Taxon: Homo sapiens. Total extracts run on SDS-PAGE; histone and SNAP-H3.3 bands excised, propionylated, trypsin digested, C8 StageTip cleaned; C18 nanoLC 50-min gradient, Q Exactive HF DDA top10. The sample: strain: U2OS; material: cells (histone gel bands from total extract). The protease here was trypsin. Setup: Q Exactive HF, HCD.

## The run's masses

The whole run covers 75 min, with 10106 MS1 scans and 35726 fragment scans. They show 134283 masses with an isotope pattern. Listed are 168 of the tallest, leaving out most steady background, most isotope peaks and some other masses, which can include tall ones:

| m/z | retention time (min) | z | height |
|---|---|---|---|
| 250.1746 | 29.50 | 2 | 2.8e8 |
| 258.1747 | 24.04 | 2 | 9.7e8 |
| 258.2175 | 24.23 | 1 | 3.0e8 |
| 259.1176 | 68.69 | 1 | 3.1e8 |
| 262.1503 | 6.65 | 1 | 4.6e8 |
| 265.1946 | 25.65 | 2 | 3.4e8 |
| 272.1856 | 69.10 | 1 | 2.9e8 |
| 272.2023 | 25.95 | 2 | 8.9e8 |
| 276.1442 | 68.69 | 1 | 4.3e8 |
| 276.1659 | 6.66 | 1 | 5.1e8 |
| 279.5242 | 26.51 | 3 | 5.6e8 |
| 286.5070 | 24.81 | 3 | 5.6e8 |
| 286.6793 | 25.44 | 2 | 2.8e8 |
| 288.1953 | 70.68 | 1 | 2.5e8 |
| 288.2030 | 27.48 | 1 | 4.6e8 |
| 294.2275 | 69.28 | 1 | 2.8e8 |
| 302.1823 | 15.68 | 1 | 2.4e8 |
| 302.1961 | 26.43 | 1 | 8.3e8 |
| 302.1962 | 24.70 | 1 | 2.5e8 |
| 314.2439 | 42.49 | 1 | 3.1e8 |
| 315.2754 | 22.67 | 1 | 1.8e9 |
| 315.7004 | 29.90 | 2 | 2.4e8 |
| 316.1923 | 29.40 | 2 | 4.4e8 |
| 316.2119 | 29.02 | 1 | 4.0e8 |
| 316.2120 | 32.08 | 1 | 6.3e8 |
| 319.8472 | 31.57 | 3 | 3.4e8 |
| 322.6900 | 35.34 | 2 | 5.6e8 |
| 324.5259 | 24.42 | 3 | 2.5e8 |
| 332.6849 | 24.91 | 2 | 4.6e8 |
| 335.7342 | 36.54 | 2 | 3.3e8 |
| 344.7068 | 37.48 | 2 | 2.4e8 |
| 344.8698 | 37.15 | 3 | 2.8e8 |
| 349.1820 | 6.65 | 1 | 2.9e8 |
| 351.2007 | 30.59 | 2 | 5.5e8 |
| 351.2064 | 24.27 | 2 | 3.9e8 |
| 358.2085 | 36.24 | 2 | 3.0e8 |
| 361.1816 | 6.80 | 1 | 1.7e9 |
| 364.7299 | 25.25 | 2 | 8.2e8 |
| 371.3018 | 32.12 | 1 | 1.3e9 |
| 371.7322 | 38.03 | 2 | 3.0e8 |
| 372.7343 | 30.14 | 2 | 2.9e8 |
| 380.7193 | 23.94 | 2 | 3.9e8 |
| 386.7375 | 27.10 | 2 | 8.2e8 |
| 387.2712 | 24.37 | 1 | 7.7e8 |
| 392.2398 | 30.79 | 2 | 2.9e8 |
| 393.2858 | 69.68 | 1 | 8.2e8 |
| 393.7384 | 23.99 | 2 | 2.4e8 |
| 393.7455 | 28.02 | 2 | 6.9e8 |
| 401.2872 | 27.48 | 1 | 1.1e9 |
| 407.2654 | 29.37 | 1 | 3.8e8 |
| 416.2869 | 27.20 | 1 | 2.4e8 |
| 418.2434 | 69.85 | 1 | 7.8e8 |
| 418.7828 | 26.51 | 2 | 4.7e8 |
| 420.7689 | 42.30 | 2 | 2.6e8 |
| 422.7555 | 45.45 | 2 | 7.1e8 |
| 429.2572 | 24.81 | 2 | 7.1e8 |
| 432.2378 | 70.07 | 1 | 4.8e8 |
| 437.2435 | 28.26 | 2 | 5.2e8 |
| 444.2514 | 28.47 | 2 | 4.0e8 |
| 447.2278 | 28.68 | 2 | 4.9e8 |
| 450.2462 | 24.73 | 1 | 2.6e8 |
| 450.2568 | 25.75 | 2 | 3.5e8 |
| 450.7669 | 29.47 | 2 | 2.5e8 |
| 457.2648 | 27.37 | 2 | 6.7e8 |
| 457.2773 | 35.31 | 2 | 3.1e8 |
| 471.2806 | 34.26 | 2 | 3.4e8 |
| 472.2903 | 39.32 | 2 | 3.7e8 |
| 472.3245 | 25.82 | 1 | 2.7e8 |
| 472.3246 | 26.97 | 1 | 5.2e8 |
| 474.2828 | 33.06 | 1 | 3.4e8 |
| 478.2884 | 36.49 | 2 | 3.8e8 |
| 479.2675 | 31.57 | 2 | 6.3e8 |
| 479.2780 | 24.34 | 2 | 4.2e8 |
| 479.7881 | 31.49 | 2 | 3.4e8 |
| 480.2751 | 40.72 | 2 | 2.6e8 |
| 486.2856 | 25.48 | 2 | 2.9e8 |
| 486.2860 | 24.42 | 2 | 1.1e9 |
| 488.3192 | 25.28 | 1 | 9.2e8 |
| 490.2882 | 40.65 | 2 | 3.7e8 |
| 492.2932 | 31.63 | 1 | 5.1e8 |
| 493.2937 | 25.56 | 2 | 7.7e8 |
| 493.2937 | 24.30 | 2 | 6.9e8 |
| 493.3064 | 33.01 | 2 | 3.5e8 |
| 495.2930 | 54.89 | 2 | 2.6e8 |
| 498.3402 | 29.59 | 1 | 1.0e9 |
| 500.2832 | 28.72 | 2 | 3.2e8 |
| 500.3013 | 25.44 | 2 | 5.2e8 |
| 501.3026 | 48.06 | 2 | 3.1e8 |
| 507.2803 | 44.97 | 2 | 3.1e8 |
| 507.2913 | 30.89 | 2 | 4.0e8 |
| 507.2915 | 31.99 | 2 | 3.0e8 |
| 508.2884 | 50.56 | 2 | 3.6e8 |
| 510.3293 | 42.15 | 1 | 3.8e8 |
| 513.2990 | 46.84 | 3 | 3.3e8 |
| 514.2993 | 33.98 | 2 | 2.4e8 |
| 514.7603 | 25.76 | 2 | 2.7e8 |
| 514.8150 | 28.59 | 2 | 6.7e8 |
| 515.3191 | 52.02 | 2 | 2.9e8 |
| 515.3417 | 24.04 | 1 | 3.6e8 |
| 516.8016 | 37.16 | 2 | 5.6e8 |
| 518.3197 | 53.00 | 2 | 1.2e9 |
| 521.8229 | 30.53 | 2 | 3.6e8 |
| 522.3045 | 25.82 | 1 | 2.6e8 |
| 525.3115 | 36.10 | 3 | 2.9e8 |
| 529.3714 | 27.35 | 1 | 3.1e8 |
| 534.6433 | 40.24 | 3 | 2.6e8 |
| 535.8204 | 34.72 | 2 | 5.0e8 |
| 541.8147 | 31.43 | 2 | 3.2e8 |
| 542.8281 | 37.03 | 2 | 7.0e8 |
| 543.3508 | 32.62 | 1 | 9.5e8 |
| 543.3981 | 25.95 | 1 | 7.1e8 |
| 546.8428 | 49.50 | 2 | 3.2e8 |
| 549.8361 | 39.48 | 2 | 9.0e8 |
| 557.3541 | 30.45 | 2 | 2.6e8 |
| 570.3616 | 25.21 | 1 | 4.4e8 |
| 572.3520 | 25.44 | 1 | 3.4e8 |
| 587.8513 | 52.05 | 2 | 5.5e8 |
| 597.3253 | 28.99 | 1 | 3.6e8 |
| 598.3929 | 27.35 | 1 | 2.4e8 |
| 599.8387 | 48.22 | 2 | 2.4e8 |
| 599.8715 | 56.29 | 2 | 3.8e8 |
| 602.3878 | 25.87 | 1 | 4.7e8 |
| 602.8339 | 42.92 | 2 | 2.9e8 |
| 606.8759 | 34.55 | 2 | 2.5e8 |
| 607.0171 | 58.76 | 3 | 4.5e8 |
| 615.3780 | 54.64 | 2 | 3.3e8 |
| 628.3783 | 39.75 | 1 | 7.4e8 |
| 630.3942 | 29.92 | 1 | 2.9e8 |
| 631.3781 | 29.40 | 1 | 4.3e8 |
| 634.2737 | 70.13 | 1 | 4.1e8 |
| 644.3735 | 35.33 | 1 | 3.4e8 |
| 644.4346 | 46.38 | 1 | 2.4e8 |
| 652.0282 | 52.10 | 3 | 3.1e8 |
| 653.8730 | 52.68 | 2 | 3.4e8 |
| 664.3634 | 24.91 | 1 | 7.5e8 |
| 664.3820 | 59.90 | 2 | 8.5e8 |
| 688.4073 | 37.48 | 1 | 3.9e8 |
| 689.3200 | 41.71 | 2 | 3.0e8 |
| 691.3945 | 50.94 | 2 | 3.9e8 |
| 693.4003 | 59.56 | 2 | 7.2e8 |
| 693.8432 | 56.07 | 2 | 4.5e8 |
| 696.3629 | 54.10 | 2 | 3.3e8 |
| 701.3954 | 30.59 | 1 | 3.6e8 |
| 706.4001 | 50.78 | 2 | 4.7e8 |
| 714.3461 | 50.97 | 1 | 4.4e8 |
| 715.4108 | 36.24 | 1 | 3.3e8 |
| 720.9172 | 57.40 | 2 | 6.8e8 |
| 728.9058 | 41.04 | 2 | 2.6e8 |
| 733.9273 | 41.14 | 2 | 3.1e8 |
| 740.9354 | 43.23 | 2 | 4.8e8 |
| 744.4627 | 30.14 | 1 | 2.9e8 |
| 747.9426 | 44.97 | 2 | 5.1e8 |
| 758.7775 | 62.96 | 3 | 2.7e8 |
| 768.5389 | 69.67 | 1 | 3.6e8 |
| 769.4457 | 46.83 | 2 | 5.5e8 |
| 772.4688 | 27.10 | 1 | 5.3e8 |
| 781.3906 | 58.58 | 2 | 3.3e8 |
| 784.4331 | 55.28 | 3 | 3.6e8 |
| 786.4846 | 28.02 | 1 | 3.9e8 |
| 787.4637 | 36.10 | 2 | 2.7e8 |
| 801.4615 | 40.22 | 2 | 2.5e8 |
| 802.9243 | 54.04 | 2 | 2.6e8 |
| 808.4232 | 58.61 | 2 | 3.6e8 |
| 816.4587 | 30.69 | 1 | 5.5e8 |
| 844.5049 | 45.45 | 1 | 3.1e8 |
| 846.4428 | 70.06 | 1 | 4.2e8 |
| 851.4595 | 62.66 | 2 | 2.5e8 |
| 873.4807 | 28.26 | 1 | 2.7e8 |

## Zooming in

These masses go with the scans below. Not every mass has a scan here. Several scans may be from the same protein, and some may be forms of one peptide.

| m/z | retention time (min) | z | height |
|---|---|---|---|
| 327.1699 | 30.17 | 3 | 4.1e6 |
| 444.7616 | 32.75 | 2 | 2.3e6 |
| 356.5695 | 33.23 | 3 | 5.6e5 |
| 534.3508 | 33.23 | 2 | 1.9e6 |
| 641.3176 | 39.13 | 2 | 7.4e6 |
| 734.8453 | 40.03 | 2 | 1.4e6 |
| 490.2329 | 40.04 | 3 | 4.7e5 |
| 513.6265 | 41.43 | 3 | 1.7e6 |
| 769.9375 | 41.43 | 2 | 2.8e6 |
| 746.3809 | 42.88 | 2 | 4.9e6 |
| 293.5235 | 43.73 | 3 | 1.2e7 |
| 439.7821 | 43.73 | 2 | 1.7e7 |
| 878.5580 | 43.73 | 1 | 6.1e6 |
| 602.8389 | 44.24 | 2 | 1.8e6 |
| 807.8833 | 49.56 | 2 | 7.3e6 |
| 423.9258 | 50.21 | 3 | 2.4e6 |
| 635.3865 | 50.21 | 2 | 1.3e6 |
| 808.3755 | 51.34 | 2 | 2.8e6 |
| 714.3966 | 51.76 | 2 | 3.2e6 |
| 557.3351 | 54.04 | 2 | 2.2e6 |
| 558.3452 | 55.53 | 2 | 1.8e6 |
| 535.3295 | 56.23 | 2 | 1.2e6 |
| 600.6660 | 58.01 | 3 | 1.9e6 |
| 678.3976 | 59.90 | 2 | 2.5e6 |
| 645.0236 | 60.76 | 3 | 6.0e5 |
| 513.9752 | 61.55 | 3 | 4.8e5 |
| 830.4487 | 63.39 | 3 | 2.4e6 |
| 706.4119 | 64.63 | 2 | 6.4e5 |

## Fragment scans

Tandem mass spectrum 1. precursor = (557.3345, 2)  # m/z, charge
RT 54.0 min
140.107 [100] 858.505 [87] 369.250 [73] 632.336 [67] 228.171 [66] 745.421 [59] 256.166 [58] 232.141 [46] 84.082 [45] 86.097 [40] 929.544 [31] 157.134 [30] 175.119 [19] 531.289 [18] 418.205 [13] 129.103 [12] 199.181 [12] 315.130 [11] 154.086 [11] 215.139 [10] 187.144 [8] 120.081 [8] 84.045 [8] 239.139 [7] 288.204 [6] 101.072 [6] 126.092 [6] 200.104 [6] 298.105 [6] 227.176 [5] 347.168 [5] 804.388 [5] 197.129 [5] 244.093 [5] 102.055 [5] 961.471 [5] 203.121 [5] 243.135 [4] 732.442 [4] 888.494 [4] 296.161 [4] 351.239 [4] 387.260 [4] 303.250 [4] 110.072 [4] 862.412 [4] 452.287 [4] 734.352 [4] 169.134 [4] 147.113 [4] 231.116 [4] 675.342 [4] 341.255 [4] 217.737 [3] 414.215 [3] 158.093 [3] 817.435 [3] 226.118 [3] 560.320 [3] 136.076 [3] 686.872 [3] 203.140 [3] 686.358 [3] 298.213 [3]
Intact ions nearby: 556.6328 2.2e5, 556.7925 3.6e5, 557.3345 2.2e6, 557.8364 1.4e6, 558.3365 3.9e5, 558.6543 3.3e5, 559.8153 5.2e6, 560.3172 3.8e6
Fragment matches: 175.119 [y1], 232.141 [y2], 347.168 [y3], 418.205 [y4], 531.289 [y5], 632.336 [y6], 745.421 [y7], 858.505 [y8], 929.544 [y9], 256.166 [b2], 369.250 [b3], 158.093 [y1-NH3], 239.139 [b2-NH3], 351.239 [b3-H2O], 157.134 [a1], 228.171 [a2], 341.255 [a3], 187.144 [int(LT-CO)], 197.129 [int(LT-H2O)], 199.181 [int(LL-CO)], 215.139 [int(LT)], 227.176 [int(LL)], 244.093 [int(ADG)], 298.213 [int(ALL)], 86.097 [imm L/I]
Best hit: K(prop)ALLTLADGR 90%

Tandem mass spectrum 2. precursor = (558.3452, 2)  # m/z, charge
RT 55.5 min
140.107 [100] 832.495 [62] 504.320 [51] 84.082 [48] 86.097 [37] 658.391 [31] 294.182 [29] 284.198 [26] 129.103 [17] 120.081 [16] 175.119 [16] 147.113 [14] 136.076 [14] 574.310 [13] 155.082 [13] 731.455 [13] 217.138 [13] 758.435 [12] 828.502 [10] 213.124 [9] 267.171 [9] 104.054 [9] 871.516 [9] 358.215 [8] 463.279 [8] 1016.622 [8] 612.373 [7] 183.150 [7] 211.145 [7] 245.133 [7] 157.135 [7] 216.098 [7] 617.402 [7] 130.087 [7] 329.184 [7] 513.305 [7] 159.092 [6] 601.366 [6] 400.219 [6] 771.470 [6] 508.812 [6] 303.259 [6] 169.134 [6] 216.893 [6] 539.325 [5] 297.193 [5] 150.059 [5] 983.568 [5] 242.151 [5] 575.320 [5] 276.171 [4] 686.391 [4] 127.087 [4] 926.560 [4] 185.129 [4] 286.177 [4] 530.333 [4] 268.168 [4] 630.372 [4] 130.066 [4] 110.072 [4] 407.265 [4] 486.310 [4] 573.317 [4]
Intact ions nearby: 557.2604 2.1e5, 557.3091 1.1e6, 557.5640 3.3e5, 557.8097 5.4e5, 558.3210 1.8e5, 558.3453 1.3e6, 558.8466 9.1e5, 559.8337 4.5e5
Fragment matches: 147.113 [y1], 294.182 [y2], 407.265 [y3], 504.320 [y4], 617.402 [y5], 832.495 [y7], 1016.622 [y8], 508.812 [y8(2+)], 284.198 [b2], 612.373 [b5], 129.103 [y1-H2O], 130.087 [y1-NH3], 276.171 [y2-H2O], 486.310 [y4-H2O], 267.171 [b2-NH3], 329.184 [int(TNL)], 358.215 [int(PIF)], 400.219 [int(K(prop)TN)], 513.305 [int(K(prop)TNL)], 84.082 [imm K-NH3], 86.097 [imm L/I], 120.081 [imm F]
Best hit: VK(prop)TNLPIFK 90%

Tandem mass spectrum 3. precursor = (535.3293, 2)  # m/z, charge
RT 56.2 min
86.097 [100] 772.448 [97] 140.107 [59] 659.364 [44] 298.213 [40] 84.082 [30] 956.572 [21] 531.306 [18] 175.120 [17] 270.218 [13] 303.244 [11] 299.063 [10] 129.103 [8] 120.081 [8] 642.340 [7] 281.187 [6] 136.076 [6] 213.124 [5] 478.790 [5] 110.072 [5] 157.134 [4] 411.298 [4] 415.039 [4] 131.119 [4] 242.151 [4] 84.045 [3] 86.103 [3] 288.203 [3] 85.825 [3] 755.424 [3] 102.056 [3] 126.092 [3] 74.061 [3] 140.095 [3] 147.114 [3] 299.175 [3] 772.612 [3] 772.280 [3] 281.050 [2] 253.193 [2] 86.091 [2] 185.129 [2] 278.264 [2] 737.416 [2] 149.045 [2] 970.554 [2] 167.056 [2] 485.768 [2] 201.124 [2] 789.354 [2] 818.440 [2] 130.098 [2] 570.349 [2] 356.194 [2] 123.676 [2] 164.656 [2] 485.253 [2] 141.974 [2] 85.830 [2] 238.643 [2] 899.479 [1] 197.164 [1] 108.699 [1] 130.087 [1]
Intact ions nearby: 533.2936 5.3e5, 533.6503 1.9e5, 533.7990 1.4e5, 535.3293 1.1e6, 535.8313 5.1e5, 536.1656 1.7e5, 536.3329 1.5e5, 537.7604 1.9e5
Fragment matches: 175.120 [y1], 288.203 [y2], 531.306 [y4], 659.364 [y5], 772.448 [y6], 956.572 [y7], 478.790 [y7(2+)], 298.213 [b2], 411.298 [b3], 642.340 [y5-NH3], 755.424 [y6-NH3], 281.187 [b2-NH3], 270.218 [a2], 242.151 [int(IQ)], 485.253 [int(IQGW)], 84.045 [imm Q-NH3], 86.097 [imm L/I]
Best hit: IK(prop)IQGWIR 90%

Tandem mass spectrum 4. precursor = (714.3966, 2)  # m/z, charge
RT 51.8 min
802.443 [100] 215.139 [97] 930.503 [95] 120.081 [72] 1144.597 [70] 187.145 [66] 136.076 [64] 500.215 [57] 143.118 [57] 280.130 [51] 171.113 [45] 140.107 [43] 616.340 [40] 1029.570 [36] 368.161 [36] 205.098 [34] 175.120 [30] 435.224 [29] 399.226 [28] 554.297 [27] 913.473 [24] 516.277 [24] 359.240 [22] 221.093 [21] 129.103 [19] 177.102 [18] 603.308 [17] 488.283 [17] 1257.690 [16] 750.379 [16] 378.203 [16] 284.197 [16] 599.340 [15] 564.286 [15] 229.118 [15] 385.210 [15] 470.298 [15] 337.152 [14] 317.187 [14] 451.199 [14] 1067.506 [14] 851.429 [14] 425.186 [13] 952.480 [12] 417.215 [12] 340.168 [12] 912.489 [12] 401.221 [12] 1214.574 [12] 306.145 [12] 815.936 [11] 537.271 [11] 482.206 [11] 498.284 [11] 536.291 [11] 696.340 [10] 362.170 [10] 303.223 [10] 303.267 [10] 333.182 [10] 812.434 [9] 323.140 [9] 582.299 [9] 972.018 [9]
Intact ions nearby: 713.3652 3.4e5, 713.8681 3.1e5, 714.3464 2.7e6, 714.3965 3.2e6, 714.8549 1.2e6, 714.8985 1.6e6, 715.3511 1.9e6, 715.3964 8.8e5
Fragment matches: 175.120 [y1], 359.240 [y2], 488.283 [y3], 616.340 [y4], 802.443 [y6], 930.503 [y7], 1029.570 [y8], 1144.597 [y9], 1257.690 [y10], 171.113 [b2], 284.197 [b3], 399.226 [b4], 912.489 [y7-H2O], 913.473 [y7-NH3], 564.286 [y9-NH3(2+)], 143.118 [a2]
Best hit: GILDVQSVQEK(prop)R 90%

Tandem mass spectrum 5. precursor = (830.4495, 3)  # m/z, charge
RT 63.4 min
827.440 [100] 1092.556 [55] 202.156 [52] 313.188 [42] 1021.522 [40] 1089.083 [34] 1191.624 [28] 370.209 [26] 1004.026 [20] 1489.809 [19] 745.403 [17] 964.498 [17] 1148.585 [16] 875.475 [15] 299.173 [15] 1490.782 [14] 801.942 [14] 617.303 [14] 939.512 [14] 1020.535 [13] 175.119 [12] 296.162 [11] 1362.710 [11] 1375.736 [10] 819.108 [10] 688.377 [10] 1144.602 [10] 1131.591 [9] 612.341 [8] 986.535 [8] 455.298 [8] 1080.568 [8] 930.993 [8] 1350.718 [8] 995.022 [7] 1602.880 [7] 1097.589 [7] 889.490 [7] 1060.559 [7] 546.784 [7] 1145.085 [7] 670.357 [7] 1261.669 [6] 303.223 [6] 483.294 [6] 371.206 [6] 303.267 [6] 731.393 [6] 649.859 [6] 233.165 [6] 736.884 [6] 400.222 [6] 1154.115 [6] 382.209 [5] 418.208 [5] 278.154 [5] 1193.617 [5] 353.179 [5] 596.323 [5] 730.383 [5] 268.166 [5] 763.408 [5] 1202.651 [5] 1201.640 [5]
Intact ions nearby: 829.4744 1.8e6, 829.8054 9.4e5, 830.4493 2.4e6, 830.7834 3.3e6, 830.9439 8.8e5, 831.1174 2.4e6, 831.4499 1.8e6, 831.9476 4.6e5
Fragment matches: 175.119 [y1], 418.208 [y3], 617.303 [y5], 730.383 [y6], 827.440 [y7], 964.498 [y8], 1021.522 [y9], 1092.556 [y10], 546.784 [y10(2+)], 1191.624 [y11], 596.323 [y11(2+)], 1375.736 [y12], 688.377 [y12(2+)], 1489.809 [y13], 745.403 [y13(2+)], 1602.880 [y14], 801.942 [y14(2+)], 875.475 [y15(2+)], 939.512 [y16(2+)], 1004.026 [y17(2+)], 1060.559 [y18(2+)], 1089.083 [y19(2+)], 313.188 [b2], 370.209 [b3], 483.294 [b4], 612.341 [b5], 649.859 [b10(2+)], 736.884 [y13-NH3(2+)], 930.993 [y16-NH3(2+)], 995.022 [y17-H2O(2+)], 1080.568 [y19-NH3(2+)], 1144.602 [y20-NH3(2+)], 296.162 [b2-NH3], 353.179 [b3-NH3], 455.298 [a4], 299.173 [int(NK(prop))]
Best hit: K(prop)QGLEQFINK(prop)VAGHPLAQNER 90%

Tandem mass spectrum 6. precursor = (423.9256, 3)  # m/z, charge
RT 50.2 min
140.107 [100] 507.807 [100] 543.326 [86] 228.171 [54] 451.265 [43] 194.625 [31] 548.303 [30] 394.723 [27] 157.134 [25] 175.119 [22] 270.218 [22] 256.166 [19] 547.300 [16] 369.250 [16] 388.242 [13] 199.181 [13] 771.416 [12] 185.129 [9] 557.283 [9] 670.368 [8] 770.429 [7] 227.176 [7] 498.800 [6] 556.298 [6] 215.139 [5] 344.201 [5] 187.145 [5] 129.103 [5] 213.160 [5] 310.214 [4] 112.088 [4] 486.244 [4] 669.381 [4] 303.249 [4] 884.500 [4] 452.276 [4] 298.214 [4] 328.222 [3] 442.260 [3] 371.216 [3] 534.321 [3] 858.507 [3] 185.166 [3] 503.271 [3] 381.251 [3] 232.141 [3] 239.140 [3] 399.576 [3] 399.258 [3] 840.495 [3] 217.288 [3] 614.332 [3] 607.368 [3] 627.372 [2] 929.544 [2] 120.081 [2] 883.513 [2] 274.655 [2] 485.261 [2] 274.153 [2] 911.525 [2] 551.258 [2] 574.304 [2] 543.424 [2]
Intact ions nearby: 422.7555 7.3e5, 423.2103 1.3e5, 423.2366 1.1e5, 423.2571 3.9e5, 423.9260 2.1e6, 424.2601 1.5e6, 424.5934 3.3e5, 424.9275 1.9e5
Against scan 1, this peptide measures about 156.10 Da heavier. Recurring here: scan 1's b2, b3 and y1. Shifted by that mass: that scan's y2 to 388.242 (y3 here), y3 to 503.271 (y4 here), y4 to 574.304 (y5 here).
Fragment matches: 175.119 [y1], 388.242 [y3], 194.625 [y3(2+)], 503.271 [y4], 574.304 [y5], 344.201 [y6(2+)], 394.723 [y7(2+)], 451.265 [y8(2+)], 507.807 [y9(2+)], 543.326 [y10(2+)], 256.166 [b2], 369.250 [b3], 185.129 [b3(2+)], 371.216 [y3-NH3], 485.261 [y4-H2O], 486.244 [y4-NH3], 556.298 [y5-H2O], 557.283 [y5-NH3], 669.381 [y6-H2O], 670.368 [y6-NH3], 770.429 [y7-H2O], 771.416 [y7-NH3], 883.513 [y8-H2O], 884.500 [y8-NH3], 442.260 [y8-H2O(2+)], 498.800 [y9-H2O(2+)], 534.321 [y10-H2O(2+)], 239.140 [b2-NH3], 157.134 [a1], 228.171 [a2], 187.145 [int(LT-CO)], 199.181 [int(LL-CO)], 215.139 [int(LT)], 227.176 [int(LL)], 298.214 [int(ALL)], 310.214 [int(LLT-H2O)], 328.222 [int(LLT)], 399.258 [int(ALLT)], 112.088 [imm R-NH3]
Best hit: K(prop)ALLTLADGRR 85%

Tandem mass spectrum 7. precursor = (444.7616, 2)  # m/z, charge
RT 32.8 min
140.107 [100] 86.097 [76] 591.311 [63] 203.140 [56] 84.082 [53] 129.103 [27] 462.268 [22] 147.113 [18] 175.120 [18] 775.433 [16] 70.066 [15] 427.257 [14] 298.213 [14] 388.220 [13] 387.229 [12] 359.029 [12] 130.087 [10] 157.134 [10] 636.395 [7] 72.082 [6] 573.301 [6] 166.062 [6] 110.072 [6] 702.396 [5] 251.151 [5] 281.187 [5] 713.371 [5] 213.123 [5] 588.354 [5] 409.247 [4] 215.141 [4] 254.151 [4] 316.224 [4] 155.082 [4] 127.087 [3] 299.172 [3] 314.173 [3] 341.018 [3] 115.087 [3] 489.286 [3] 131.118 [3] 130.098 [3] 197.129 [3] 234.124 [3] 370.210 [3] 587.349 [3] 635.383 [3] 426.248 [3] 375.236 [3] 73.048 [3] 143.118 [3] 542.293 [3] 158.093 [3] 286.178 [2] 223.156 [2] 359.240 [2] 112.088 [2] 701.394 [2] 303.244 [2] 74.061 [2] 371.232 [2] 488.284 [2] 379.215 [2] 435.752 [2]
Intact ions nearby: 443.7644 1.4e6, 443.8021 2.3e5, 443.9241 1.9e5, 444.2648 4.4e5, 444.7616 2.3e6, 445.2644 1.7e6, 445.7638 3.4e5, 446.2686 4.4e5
Fragment matches: 175.120 [y1], 375.236 [y3], 462.268 [y4], 591.311 [y5], 775.433 [y6], 388.220 [y6(2+)], 298.213 [b2], 427.257 [b3], 158.093 [y1-NH3], 573.301 [y5-H2O], 379.215 [y6-H2O(2+)], 281.187 [b2-NH3], 409.247 [b3-H2O], 72.082 [imm V], 74.061 [imm T], 86.097 [imm L/I], 112.088 [imm R-NH3]
Best hit: LK(prop)ESTVR 90%

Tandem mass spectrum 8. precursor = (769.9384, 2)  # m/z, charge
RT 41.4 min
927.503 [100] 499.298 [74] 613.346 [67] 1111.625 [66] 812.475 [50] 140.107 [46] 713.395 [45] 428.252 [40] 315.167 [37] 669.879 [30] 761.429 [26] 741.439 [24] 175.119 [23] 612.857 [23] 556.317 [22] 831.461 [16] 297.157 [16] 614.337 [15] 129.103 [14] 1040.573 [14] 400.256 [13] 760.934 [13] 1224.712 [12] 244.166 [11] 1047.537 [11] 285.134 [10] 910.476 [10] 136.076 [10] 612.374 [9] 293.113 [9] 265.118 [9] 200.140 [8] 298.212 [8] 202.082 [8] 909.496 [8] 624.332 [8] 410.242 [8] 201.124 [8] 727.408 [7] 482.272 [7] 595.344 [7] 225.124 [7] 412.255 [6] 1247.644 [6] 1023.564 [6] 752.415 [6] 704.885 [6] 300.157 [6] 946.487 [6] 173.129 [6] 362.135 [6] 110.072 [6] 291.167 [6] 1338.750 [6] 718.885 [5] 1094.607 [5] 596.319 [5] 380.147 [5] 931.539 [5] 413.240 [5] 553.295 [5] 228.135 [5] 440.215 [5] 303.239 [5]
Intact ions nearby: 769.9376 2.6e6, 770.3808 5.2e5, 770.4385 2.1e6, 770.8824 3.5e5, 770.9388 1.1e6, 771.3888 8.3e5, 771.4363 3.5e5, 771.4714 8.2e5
Fragment matches: 175.119 [y1], 499.298 [y4], 613.346 [y5], 741.439 [y6], 812.475 [y7], 927.503 [y8], 1111.625 [y9], 556.317 [y9(2+)], 1224.712 [y10], 612.857 [y10(2+)], 1338.750 [y11], 669.879 [y11(2+)], 713.395 [y12(2+)], 201.124 [b2], 315.167 [b3], 428.252 [b4], 612.374 [b5], 727.408 [b6], 1040.573 [b9], 482.272 [y4-NH3], 596.319 [y5-NH3], 910.476 [y8-NH3], 1094.607 [y9-NH3], 704.885 [y12-NH3(2+)], 297.157 [b3-H2O], 410.242 [b4-H2O], 595.344 [b5-NH3], 909.496 [b8-NH3], 173.129 [a2], 400.256 [a4], 760.934 [p-H2O(2+)], 761.429 [p-NH3(2+)], 200.140 [int(AK)], 202.082 [int(SN)], 228.135 [int(NL)], 298.212 [int(LK(prop))], 300.157 [int(K(prop)D)], 412.255 [int(NLK(prop))], 413.240 [int(LK(prop)D)]
Best hit: ISNLK(prop)DAKNPNLR 90%

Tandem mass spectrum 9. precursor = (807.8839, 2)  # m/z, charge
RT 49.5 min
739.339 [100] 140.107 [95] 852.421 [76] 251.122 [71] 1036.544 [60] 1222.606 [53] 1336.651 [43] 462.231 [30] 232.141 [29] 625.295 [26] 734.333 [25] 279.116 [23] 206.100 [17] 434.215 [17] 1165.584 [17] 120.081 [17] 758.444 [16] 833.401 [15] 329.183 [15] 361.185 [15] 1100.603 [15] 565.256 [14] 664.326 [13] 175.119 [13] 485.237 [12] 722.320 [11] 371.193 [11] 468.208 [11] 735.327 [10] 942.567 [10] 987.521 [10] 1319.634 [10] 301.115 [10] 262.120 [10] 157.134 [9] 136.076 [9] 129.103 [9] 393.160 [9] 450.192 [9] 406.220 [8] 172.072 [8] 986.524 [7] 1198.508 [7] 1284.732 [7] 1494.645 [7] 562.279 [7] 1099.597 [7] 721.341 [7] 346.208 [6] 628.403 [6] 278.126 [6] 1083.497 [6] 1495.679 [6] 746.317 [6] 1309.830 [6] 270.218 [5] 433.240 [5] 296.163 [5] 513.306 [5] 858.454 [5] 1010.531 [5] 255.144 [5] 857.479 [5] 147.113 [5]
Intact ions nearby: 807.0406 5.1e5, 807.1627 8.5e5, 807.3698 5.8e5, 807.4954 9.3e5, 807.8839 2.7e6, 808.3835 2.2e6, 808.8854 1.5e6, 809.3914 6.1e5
Fragment matches: 175.119 [y1], 232.141 [y2], 361.185 [y3], 462.231 [y4], 625.295 [y5], 739.339 [y6], 852.421 [y7], 1036.544 [y8], 1165.584 [y9], 1222.606 [y10], 1336.651 [y11], 279.116 [b2], 393.160 [b3], 1319.634 [y11-NH3], 746.317 [b6-NH3], 251.122 [a2], 172.072 [int(NG)], 262.120 [int(FN)], 301.115 [int(NGE)], 371.193 [int(GEK(prop))], 485.237 [int(NGEK(prop))], 120.081 [imm F], 136.076 [imm Y]
Best hit: MFNGEK(prop)INYTEGR 90%

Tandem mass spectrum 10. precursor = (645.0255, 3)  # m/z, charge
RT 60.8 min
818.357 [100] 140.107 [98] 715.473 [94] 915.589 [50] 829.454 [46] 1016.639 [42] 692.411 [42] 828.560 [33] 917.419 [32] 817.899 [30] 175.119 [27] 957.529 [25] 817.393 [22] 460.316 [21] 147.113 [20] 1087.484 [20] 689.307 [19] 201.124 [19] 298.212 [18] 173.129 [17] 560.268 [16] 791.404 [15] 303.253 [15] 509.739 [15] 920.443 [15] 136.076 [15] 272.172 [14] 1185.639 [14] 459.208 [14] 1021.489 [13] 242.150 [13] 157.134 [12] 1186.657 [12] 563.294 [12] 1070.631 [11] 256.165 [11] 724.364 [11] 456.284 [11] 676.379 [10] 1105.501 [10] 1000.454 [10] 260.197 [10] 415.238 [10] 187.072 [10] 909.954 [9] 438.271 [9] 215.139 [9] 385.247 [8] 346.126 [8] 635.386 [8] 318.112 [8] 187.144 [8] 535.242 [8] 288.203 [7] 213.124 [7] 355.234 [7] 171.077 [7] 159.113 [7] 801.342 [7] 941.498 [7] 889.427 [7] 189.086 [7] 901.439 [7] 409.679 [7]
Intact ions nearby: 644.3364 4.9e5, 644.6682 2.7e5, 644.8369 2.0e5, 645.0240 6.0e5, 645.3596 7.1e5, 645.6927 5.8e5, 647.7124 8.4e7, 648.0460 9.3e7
Fragment matches: 147.113 [y1], 260.197 [y2], 187.144 [y3(2+)], 460.316 [y4], 715.473 [y6], 828.560 [y7], 915.589 [y8], 1016.639 [y9], 560.268 [b5], 689.307 [b6], 818.357 [b7], 409.679 [b7(2+)], 917.419 [b8], 509.739 [b9(2+)], 1105.501 [b10], 1000.454 [b9-H2O], 1087.484 [b10-H2O], 889.427 [a8], 171.077 [int(ST-H2O)], 173.129 [int(VT-CO)], 189.086 [int(ST)], 201.124 [int(VT)], 256.165 [int(AK(prop))], 346.126 [int(TDE)], 385.247 [int(K(prop)SL)], 456.284 [int(SLAK(prop))], 459.208 [int(EEVT)]
Best hit: KQSTDEEVTSLAK(prop)SLIK 90%

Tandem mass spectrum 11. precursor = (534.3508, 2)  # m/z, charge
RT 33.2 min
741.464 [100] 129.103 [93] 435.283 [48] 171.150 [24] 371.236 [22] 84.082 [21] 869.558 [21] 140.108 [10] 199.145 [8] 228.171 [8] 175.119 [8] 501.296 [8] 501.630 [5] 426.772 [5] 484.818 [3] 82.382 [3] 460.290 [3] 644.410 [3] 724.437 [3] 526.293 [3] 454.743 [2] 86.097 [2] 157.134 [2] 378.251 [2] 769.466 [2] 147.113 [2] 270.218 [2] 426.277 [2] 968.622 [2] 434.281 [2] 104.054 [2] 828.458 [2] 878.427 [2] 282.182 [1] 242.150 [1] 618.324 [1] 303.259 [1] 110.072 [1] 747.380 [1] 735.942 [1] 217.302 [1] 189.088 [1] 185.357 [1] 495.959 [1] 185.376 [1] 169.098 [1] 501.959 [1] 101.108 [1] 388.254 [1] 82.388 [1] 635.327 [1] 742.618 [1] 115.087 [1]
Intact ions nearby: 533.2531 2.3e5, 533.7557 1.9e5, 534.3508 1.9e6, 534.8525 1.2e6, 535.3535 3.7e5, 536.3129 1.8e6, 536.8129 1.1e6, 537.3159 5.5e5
Fragment matches: 175.119 [y1], 460.290 [y3], 644.410 [y4], 741.464 [y5], 371.236 [y5(2+)], 869.558 [y6], 435.283 [y6(2+)], 968.622 [y7], 484.818 [y7(2+)], 199.145 [b2], 724.437 [y5-NH3], 426.277 [y6-H2O(2+)], 426.772 [y6-NH3(2+)], 171.150 [a2], 228.171 [int(VK)], 282.182 [int(PK(prop))], 84.082 [imm K-NH3], 101.108 [imm K]
Best hit: VVKPK(prop)TK(prop)R 90%

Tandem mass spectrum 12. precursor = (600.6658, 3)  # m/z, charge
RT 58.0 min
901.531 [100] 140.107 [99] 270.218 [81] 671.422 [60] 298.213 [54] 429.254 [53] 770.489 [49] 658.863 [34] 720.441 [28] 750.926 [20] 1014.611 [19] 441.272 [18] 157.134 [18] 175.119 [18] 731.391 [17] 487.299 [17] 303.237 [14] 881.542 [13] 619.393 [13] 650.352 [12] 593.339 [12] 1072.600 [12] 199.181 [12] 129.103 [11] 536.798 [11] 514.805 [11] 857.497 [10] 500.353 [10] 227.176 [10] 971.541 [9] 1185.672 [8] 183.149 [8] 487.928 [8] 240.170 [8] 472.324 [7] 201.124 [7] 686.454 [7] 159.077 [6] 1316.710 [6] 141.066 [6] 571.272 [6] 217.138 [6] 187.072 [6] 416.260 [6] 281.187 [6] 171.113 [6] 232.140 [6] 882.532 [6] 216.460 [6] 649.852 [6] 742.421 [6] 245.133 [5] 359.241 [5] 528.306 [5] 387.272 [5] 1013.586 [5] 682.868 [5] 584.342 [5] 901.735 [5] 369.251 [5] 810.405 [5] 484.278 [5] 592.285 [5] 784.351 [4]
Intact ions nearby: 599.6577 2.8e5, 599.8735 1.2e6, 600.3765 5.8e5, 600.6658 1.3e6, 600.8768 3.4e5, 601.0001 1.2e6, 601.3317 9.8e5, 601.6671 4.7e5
Fragment matches: 175.119 [y1], 359.241 [y2], 472.324 [y3], 619.393 [y4], 720.441 [y5], 857.497 [y6], 429.254 [y6(2+)], 971.541 [y7], 1072.600 [y8], 536.798 [y8(2+)], 1185.672 [y9], 593.339 [y9(2+)], 1316.710 [y10], 658.863 [y10(2+)], 750.926 [y11(2+)], 187.072 [b2], 484.278 [b4], 584.342 [y9-H2O(2+)], 649.852 [y10-H2O(2+)], 650.352 [y10-NH3(2+)], 159.077 [a2]
Best hit: ADLK(prop)MLTNHTFIK(prop)R 90%

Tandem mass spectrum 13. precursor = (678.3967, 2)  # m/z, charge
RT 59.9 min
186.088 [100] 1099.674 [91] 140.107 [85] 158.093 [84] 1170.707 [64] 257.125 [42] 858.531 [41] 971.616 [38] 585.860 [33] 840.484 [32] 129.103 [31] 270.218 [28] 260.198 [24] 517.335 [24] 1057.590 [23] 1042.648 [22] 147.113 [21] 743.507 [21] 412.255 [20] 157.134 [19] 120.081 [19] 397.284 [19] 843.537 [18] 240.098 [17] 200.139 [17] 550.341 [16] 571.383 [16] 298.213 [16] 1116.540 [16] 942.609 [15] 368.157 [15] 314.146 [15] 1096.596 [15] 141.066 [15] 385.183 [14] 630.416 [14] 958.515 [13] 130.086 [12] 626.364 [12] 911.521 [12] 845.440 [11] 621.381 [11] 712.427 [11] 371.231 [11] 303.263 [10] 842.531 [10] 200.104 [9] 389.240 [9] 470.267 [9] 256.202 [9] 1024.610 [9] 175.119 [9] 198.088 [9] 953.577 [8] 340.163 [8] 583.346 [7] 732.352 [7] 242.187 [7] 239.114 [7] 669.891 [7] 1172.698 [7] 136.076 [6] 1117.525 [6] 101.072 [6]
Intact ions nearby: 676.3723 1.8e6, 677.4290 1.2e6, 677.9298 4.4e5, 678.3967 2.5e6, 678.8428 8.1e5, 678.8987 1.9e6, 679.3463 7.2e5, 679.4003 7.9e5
Fragment matches: 147.113 [y1], 260.198 [y2], 389.240 [y3], 517.335 [y4], 630.416 [y5], 743.507 [y6], 858.531 [y7], 971.616 [y8], 1042.648 [y9], 1099.674 [y10], 550.341 [y10(2+)], 1170.707 [y11], 585.860 [y11(2+)], 621.381 [y12(2+)], 186.088 [b2], 257.125 [b3], 314.146 [b4], 385.183 [b5], 1096.596 [b11], 129.103 [y1-H2O], 130.086 [y1-NH3], 242.187 [y2-H2O], 371.231 [y3-H2O], 239.114 [b3-H2O], 240.098 [b3-NH3], 368.157 [b5-NH3], 158.093 [a2], 669.891 [p-NH3(2+)], 200.104 [int(AAG)]
Best hit: NAAGALDLLKELK 99%

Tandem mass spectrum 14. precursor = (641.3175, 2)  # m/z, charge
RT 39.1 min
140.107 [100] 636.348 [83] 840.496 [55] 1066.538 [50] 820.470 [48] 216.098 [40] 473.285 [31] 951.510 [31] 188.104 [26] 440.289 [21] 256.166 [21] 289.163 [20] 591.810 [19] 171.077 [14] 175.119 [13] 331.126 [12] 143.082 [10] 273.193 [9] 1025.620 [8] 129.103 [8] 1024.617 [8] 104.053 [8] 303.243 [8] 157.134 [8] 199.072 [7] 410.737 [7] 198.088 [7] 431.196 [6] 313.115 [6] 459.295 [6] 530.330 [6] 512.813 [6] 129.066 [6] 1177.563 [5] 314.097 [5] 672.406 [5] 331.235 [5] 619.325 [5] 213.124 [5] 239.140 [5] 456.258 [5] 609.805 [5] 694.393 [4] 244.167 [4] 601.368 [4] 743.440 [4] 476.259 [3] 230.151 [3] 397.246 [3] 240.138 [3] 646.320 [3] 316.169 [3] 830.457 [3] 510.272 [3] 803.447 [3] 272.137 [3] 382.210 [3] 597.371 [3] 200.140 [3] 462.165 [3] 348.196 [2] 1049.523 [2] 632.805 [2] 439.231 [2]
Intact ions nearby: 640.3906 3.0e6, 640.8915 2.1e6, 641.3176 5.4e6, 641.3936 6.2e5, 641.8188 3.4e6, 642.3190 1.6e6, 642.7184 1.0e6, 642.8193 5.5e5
Fragment matches: 175.119 [y1], 289.163 [y2], 473.285 [y3], 636.348 [y4], 820.470 [y5], 410.737 [y5(2+)], 951.510 [y6], 476.259 [y6(2+)], 1066.538 [y7], 216.098 [b2], 331.126 [b3], 462.165 [b4], 272.137 [y2-NH3], 456.258 [y3-NH3], 619.325 [y4-NH3], 803.447 [y5-NH3], 198.088 [b2-H2O], 199.072 [b2-NH3], 313.115 [b3-H2O], 314.097 [b3-NH3], 188.104 [a2], 632.805 [p-NH3(2+)], 316.169 [int(MK(prop))], 431.196 [int(DMK(prop))], 104.053 [imm M]
Best hit: NTDMK(prop)YK(prop)NR 90%

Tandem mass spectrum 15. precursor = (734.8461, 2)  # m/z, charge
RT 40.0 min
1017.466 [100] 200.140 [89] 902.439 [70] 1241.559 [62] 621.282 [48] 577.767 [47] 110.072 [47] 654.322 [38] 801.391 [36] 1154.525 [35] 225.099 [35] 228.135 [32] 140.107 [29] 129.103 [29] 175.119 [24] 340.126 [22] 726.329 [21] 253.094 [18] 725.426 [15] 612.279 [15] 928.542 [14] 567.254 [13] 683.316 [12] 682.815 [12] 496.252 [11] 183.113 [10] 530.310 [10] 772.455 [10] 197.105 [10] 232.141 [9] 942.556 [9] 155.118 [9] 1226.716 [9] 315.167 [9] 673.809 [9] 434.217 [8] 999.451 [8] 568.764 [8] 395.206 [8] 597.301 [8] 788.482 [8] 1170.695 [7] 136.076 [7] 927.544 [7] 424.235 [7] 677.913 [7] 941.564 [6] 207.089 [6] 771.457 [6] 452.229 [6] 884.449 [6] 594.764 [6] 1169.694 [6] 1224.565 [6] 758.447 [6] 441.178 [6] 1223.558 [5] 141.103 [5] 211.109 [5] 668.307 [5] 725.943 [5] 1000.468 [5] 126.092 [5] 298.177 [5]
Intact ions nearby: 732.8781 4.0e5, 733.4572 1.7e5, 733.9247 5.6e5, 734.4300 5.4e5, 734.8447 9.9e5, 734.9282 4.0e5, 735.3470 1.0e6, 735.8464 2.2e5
Fragment matches: 175.119 [y1], 232.141 [y2], 395.206 [y3], 496.252 [y4], 597.301 [y5], 654.322 [y6], 801.391 [y7], 902.439 [y8], 1017.466 [y9], 1154.525 [y10], 577.767 [y10(2+)], 1241.559 [y11], 621.282 [y11(2+)], 228.135 [b2], 315.167 [b3], 452.229 [b4], 567.254 [b5], 668.307 [b6], 999.451 [y9-H2O], 568.764 [y10-H2O(2+)], 1223.558 [y11-H2O], 612.279 [y11-H2O(2+)], 211.109 [b2-NH3], 434.217 [b4-H2O], 200.140 [a2], 424.235 [a4], 726.329 [p-NH3(2+)], 197.105 [int(SH-CO)], 207.089 [int(SH-H2O)], 225.099 [int(SH)], 253.094 [int(HD)], 340.126 [int(SHD)], 110.072 [imm H], 136.076 [imm Y], 1224.565 [y11-H2O 13C]
Best hit: NISHDTFGTTYGR 99%

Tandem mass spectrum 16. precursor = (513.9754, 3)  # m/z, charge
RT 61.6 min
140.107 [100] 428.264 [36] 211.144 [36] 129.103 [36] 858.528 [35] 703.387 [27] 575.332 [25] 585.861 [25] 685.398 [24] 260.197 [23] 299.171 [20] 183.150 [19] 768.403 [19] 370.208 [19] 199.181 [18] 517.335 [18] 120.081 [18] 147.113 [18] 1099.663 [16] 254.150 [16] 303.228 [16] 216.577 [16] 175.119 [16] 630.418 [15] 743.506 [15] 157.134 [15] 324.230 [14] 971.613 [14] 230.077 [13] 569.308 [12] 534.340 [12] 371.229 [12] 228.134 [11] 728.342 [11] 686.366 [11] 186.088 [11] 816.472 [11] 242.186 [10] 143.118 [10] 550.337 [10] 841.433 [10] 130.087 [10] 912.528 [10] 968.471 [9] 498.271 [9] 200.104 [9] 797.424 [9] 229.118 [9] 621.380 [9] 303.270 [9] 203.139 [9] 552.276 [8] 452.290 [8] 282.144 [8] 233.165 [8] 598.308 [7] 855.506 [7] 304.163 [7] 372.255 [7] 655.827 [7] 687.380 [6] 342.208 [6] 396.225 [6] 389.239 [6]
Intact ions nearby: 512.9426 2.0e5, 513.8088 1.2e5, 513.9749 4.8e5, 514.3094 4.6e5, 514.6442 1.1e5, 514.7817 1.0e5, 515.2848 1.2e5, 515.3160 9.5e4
Compared with scan 13, the neutral mass is about 184.13 Da heavier. Shared peaks include that scan's y5, y6, y7, y8, y10, y10(2+), y11(2+) and y12(2+). Shifted by that mass: scan 13's b2 to 370.208 (b3 here), b4 to 498.271 (b5 here), b5 to 569.308 (b6 here).
Fragment matches: 147.113 [y1], 260.197 [y2], 389.239 [y3], 517.335 [y4], 630.418 [y5], 743.506 [y6], 372.255 [y6(2+)], 858.528 [y7], 971.613 [y8], 1099.663 [y10], 550.337 [y10(2+)], 585.861 [y11(2+)], 621.380 [y12(2+)], 299.171 [b2], 370.208 [b3], 498.271 [b5], 569.308 [b6], 797.424 [b8], 129.103 [y1-H2O], 130.087 [y1-NH3], 242.186 [y2-H2O], 371.229 [y3-H2O], 282.144 [b2-NH3], 552.276 [b6-NH3], 157.134 [a1], 342.208 [a3], 200.104 [int(AAG)]
Best hit: K(prop)NAAGALDLLKELK 70%; else (prop)-KNAAGALDLLKELK 20%

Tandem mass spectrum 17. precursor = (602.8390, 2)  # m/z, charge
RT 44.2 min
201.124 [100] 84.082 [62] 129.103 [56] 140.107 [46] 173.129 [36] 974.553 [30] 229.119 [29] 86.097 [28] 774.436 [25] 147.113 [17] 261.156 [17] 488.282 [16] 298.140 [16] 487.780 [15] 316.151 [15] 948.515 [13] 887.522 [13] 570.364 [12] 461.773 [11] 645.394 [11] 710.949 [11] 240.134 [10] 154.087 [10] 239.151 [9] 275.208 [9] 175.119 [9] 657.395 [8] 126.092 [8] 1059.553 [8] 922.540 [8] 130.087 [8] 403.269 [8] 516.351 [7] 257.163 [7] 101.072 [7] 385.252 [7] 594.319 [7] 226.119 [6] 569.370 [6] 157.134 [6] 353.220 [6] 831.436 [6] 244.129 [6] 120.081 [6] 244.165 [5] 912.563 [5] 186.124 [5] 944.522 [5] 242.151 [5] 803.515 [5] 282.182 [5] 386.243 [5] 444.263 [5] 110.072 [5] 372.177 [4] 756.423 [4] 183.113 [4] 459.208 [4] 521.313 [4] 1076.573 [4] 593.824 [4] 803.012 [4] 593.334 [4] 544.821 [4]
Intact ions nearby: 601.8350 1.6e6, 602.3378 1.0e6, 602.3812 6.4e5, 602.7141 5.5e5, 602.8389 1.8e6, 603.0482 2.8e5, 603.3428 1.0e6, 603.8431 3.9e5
Fragment matches: 147.113 [y1], 261.156 [y2], 521.313 [y4], 948.515 [y8], 1076.573 [y9], 257.163 [b2], 831.436 [b7], 944.522 [b8], 129.103 [y1-H2O], 130.087 [y1-NH3], 244.129 [y2-NH3], 1059.553 [y9-NH3], 239.151 [b2-H2O], 240.134 [b2-NH3], 594.319 [p-NH3(2+)], 84.082 [imm K-NH3], 86.097 [imm L/I], 101.072 [imm Q], 120.081 [imm F]
Best hit: KQGLEQFINK 99%

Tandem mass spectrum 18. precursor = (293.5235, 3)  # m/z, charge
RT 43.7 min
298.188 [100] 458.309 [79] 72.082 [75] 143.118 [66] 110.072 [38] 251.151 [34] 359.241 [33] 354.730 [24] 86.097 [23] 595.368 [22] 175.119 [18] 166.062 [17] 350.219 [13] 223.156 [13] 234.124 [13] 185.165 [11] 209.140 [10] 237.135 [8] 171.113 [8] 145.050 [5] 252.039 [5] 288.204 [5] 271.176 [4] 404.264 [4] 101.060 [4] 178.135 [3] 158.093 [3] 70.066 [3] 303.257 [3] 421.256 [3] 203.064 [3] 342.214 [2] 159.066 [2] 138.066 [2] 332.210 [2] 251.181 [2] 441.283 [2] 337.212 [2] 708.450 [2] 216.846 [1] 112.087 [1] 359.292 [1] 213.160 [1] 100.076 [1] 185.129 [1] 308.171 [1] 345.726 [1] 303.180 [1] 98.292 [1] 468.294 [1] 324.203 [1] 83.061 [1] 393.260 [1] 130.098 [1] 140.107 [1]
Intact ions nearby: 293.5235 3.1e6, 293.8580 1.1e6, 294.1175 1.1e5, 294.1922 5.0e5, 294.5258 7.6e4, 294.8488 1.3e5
Fragment matches: 175.119 [y1], 288.204 [y2], 359.241 [y3], 458.309 [y4], 595.368 [y5], 298.188 [y5(2+)], 708.450 [y6], 354.730 [y6(2+)], 404.264 [y7(2+)], 171.113 [b2], 421.256 [b4], 158.093 [y1-NH3], 271.176 [y2-NH3], 342.214 [y3-NH3], 441.283 [y4-NH3], 143.118 [a2], 393.260 [a4], 185.129 [int(AL)], 185.165 [int(VL-CO)], 209.140 [int(HV-CO)], 213.160 [int(VL)], 223.156 [int(LH-CO)], 237.135 [int(HV)], 251.151 [int(LH)], 308.171 [int(HVA)], 350.219 [int(VLH)], 72.082 [imm V], 86.097 [imm L/I], 110.072 [imm H], 112.087 [imm R-NH3]
Best hit: AVLHVALR 99%

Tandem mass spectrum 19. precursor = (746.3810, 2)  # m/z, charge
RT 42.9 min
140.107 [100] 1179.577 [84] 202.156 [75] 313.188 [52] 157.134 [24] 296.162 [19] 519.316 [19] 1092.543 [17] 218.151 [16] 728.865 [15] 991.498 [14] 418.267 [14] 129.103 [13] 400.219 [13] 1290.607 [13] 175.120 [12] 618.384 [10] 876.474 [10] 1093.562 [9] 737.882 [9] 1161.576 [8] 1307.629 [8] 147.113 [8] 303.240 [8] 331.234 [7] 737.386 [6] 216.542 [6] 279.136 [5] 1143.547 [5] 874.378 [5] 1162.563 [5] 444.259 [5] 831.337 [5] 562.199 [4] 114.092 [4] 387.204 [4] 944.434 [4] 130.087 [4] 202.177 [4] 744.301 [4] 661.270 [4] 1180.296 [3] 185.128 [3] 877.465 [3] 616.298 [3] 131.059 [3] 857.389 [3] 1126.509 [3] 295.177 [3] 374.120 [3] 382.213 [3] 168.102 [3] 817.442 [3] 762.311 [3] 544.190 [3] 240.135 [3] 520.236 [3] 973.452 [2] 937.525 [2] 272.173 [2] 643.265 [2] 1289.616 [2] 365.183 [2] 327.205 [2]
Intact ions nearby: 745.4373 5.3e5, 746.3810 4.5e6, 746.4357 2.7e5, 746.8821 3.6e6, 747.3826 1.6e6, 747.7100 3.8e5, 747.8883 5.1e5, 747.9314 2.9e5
Fragment matches: 147.113 [y1], 218.151 [y2], 331.234 [y3], 418.267 [y4], 519.316 [y5], 618.384 [y6], 876.474 [y8], 991.498 [y9], 1092.543 [y10], 1179.577 [y11], 1307.629 [y12], 313.188 [b2], 400.219 [b3], 616.298 [b5], 874.378 [b7], 973.452 [b8], 129.103 [y1-H2O], 130.087 [y1-NH3], 1161.576 [y11-H2O], 1162.563 [y11-NH3], 1289.616 [y12-H2O], 1290.607 [y12-NH3], 295.177 [b2-H2O], 296.162 [b2-NH3], 382.213 [b3-H2O], 157.134 [a1], 737.386 [p-H2O(2+)], 185.128 [int(LA)], 374.120 [int(DEE)], 737.882 [p-H2O(2+) 13C]
Best hit: K(prop)QSTDEEVTSLAK 90%

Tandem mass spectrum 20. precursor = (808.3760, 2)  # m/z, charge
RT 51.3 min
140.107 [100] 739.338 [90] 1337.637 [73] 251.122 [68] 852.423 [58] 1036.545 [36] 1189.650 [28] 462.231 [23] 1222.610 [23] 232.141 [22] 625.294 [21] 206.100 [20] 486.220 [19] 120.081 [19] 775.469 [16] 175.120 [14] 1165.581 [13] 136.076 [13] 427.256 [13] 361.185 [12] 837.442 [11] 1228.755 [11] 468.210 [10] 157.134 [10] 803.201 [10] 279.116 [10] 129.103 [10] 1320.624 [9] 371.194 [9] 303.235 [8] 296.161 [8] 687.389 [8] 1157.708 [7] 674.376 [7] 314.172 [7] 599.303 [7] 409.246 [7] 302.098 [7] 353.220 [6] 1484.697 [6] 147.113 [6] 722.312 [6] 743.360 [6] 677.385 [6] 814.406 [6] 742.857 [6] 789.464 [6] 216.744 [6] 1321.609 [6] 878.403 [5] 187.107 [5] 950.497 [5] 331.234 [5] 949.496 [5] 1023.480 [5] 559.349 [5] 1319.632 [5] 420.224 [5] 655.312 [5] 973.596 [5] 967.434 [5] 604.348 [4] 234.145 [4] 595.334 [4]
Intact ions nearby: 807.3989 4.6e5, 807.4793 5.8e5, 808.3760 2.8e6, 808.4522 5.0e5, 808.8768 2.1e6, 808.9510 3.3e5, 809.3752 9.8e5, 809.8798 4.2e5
Fragment matches: 175.120 [y1], 232.141 [y2], 361.185 [y3], 462.231 [y4], 625.294 [y5], 739.338 [y6], 852.423 [y7], 1337.637 [y11], 1484.697 [y12], 742.857 [y12(2+)], 279.116 [b2], 722.312 [y6-NH3], 1319.632 [y11-H2O], 1320.624 [y11-NH3], 251.122 [a2], 120.081 [imm F], 136.076 [imm Y], 743.360 [y12(2+) 13C]
Best hit: MFNGEK(cam)INYTEGR 30%; else MFNGE(cam)KINYTEGR 5%

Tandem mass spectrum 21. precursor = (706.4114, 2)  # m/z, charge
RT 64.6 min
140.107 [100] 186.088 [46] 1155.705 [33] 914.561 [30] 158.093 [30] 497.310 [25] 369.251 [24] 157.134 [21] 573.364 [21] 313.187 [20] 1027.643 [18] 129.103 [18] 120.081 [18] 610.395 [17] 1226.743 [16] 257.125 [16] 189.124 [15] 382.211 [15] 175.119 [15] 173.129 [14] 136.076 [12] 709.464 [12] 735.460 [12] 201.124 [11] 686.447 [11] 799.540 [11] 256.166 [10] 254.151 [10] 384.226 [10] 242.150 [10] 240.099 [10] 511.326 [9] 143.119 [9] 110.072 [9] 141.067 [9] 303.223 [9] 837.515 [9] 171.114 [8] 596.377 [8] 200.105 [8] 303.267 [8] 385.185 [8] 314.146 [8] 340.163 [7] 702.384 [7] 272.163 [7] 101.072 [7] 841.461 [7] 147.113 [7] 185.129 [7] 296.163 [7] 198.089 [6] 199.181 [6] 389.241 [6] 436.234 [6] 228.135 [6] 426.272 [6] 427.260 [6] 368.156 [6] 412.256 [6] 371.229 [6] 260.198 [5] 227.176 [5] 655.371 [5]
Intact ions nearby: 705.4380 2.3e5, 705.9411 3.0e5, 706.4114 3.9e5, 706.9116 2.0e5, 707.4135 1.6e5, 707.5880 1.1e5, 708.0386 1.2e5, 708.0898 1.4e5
Compared with scan 13, this peptide measures about 56.03 Da heavier. Recurring here: scan 13's b2, b3, b4, b5, y1, y2 and y3. Shifted by that mass: that scan's y4 to 573.364, y5 to 686.447, y6 to 799.540, y7 to 914.561, y8 to 1027.643.
Fragment matches: 147.113 [y1], 260.198 [y2], 389.241 [y3], 573.364 [y4], 686.447 [y5], 799.540 [y6], 914.561 [y7], 1027.643 [y8], 1155.705 [y10], 1226.743 [y11], 186.088 [b2], 257.125 [b3], 314.146 [b4], 385.185 [b5], 129.103 [y1-H2O], 371.229 [y3-H2O], 240.099 [b3-NH3], 368.156 [b5-NH3], 158.093 [a2], 200.105 [int(AAG)], 242.150 [int(GAL)], 313.187 [int(AGAL)], 427.260 [int(LK(prop)E)]
Best hit: NAAGALDLLK(prop)ELK 90%

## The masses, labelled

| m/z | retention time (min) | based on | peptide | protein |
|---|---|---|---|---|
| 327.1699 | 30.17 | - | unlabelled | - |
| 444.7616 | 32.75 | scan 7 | LK(prop)ESTVR | SNX3 |
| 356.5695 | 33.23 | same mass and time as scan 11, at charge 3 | VVKPK(prop)TK(prop)R | RPF2 |
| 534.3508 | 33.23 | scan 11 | VVKPK(prop)TK(prop)R | RPF2 |
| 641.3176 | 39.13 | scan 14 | NTDMK(prop)YK(prop)NR | TCEA1 (or a close relative) |
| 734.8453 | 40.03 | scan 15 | NISHDTFGTTYGR | RPF2 |
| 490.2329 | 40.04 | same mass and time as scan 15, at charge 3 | NISHDTFGTTYGR | RPF2 |
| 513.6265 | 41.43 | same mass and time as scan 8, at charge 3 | ISNLK(prop)DAKNPNLR | TCEA1 |
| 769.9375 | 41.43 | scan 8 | ISNLK(prop)DAKNPNLR | TCEA1 |
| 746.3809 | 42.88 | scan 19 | K(prop)QSTDEEVTSLAK | TCEA1 |
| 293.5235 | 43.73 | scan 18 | AVLHVALR | GPI |
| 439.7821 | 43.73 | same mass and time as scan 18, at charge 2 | AVLHVALR | GPI |
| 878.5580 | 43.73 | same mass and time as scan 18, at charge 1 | AVLHVALR | GPI |
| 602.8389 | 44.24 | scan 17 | KQGLEQFINK | SNX3 |
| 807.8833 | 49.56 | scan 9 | MFNGEK(prop)INYTEGR | GPI |
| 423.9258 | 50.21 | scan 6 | K(prop)ALLTLADGRR | ANXA3 |
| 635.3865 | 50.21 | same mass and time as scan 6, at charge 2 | K(prop)ALLTLADGRR | ANXA3 |
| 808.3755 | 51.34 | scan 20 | MFNGEK(cam)INYTEGR (only a guess) | GPI, if the peptide is right |
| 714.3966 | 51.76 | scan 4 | GILDVQSVQEK(prop)R | SVIP |
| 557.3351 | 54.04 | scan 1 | K(prop)ALLTLADGR | ANXA3 |
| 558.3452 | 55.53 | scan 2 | VK(prop)TNLPIFK | SNX3 |
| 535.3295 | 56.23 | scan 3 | IK(prop)IQGWIR | NARS2 |
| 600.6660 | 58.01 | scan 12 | ADLK(prop)MLTNHTFIK(prop)R | MAP2K2 |
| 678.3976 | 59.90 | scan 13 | NAAGALDLLKELK | TCEA1 |
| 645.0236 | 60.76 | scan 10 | KQSTDEEVTSLAK(prop)SLIK | TCEA1 |
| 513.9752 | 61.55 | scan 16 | K(prop)NAAGALDLLKELK (site uncertain) | TCEA1 |
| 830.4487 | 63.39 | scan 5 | K(prop)QGLEQFINK(prop)VAGHPLAQNER | SNX3 |
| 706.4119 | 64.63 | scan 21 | NAAGALDLLK(prop)ELK | TCEA1 |

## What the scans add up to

- Scans 1 and 6: 2 peptides of Annexin A3 (ANXA3, P12429). These scans cover residues 154-164 of its 323 residues.
- Scans 2, 5, 7 and 17: 4 peptides of Sorting nexin-3 (SNX3, O60493). These scans cover residues 53-68 and 119-139 of its 162 residues.
- Scans 8, 10, 13, 14, 16, 19 and 21: 6 peptides of Transcription elongation factor A protein 1 (TCEA1, P23193). These scans cover residues 19-32, 55-71, 182-190 and 195-207 of its 301 residues. 1 of the peptides could also come from a close relative.
- Scans 9 and 18: 2 peptides of Glucose-6-phosphate isomerase (GPI, P06744). These scans cover residues 84-104 of its 558 residues. Scan 20 may belong here too.
- Scans 11 and 15: 2 peptides of Ribosome production factor 2 homolog (RPF2, Q9H7B2). These scans cover residues 7-14 and 253-265 of its 306 residues.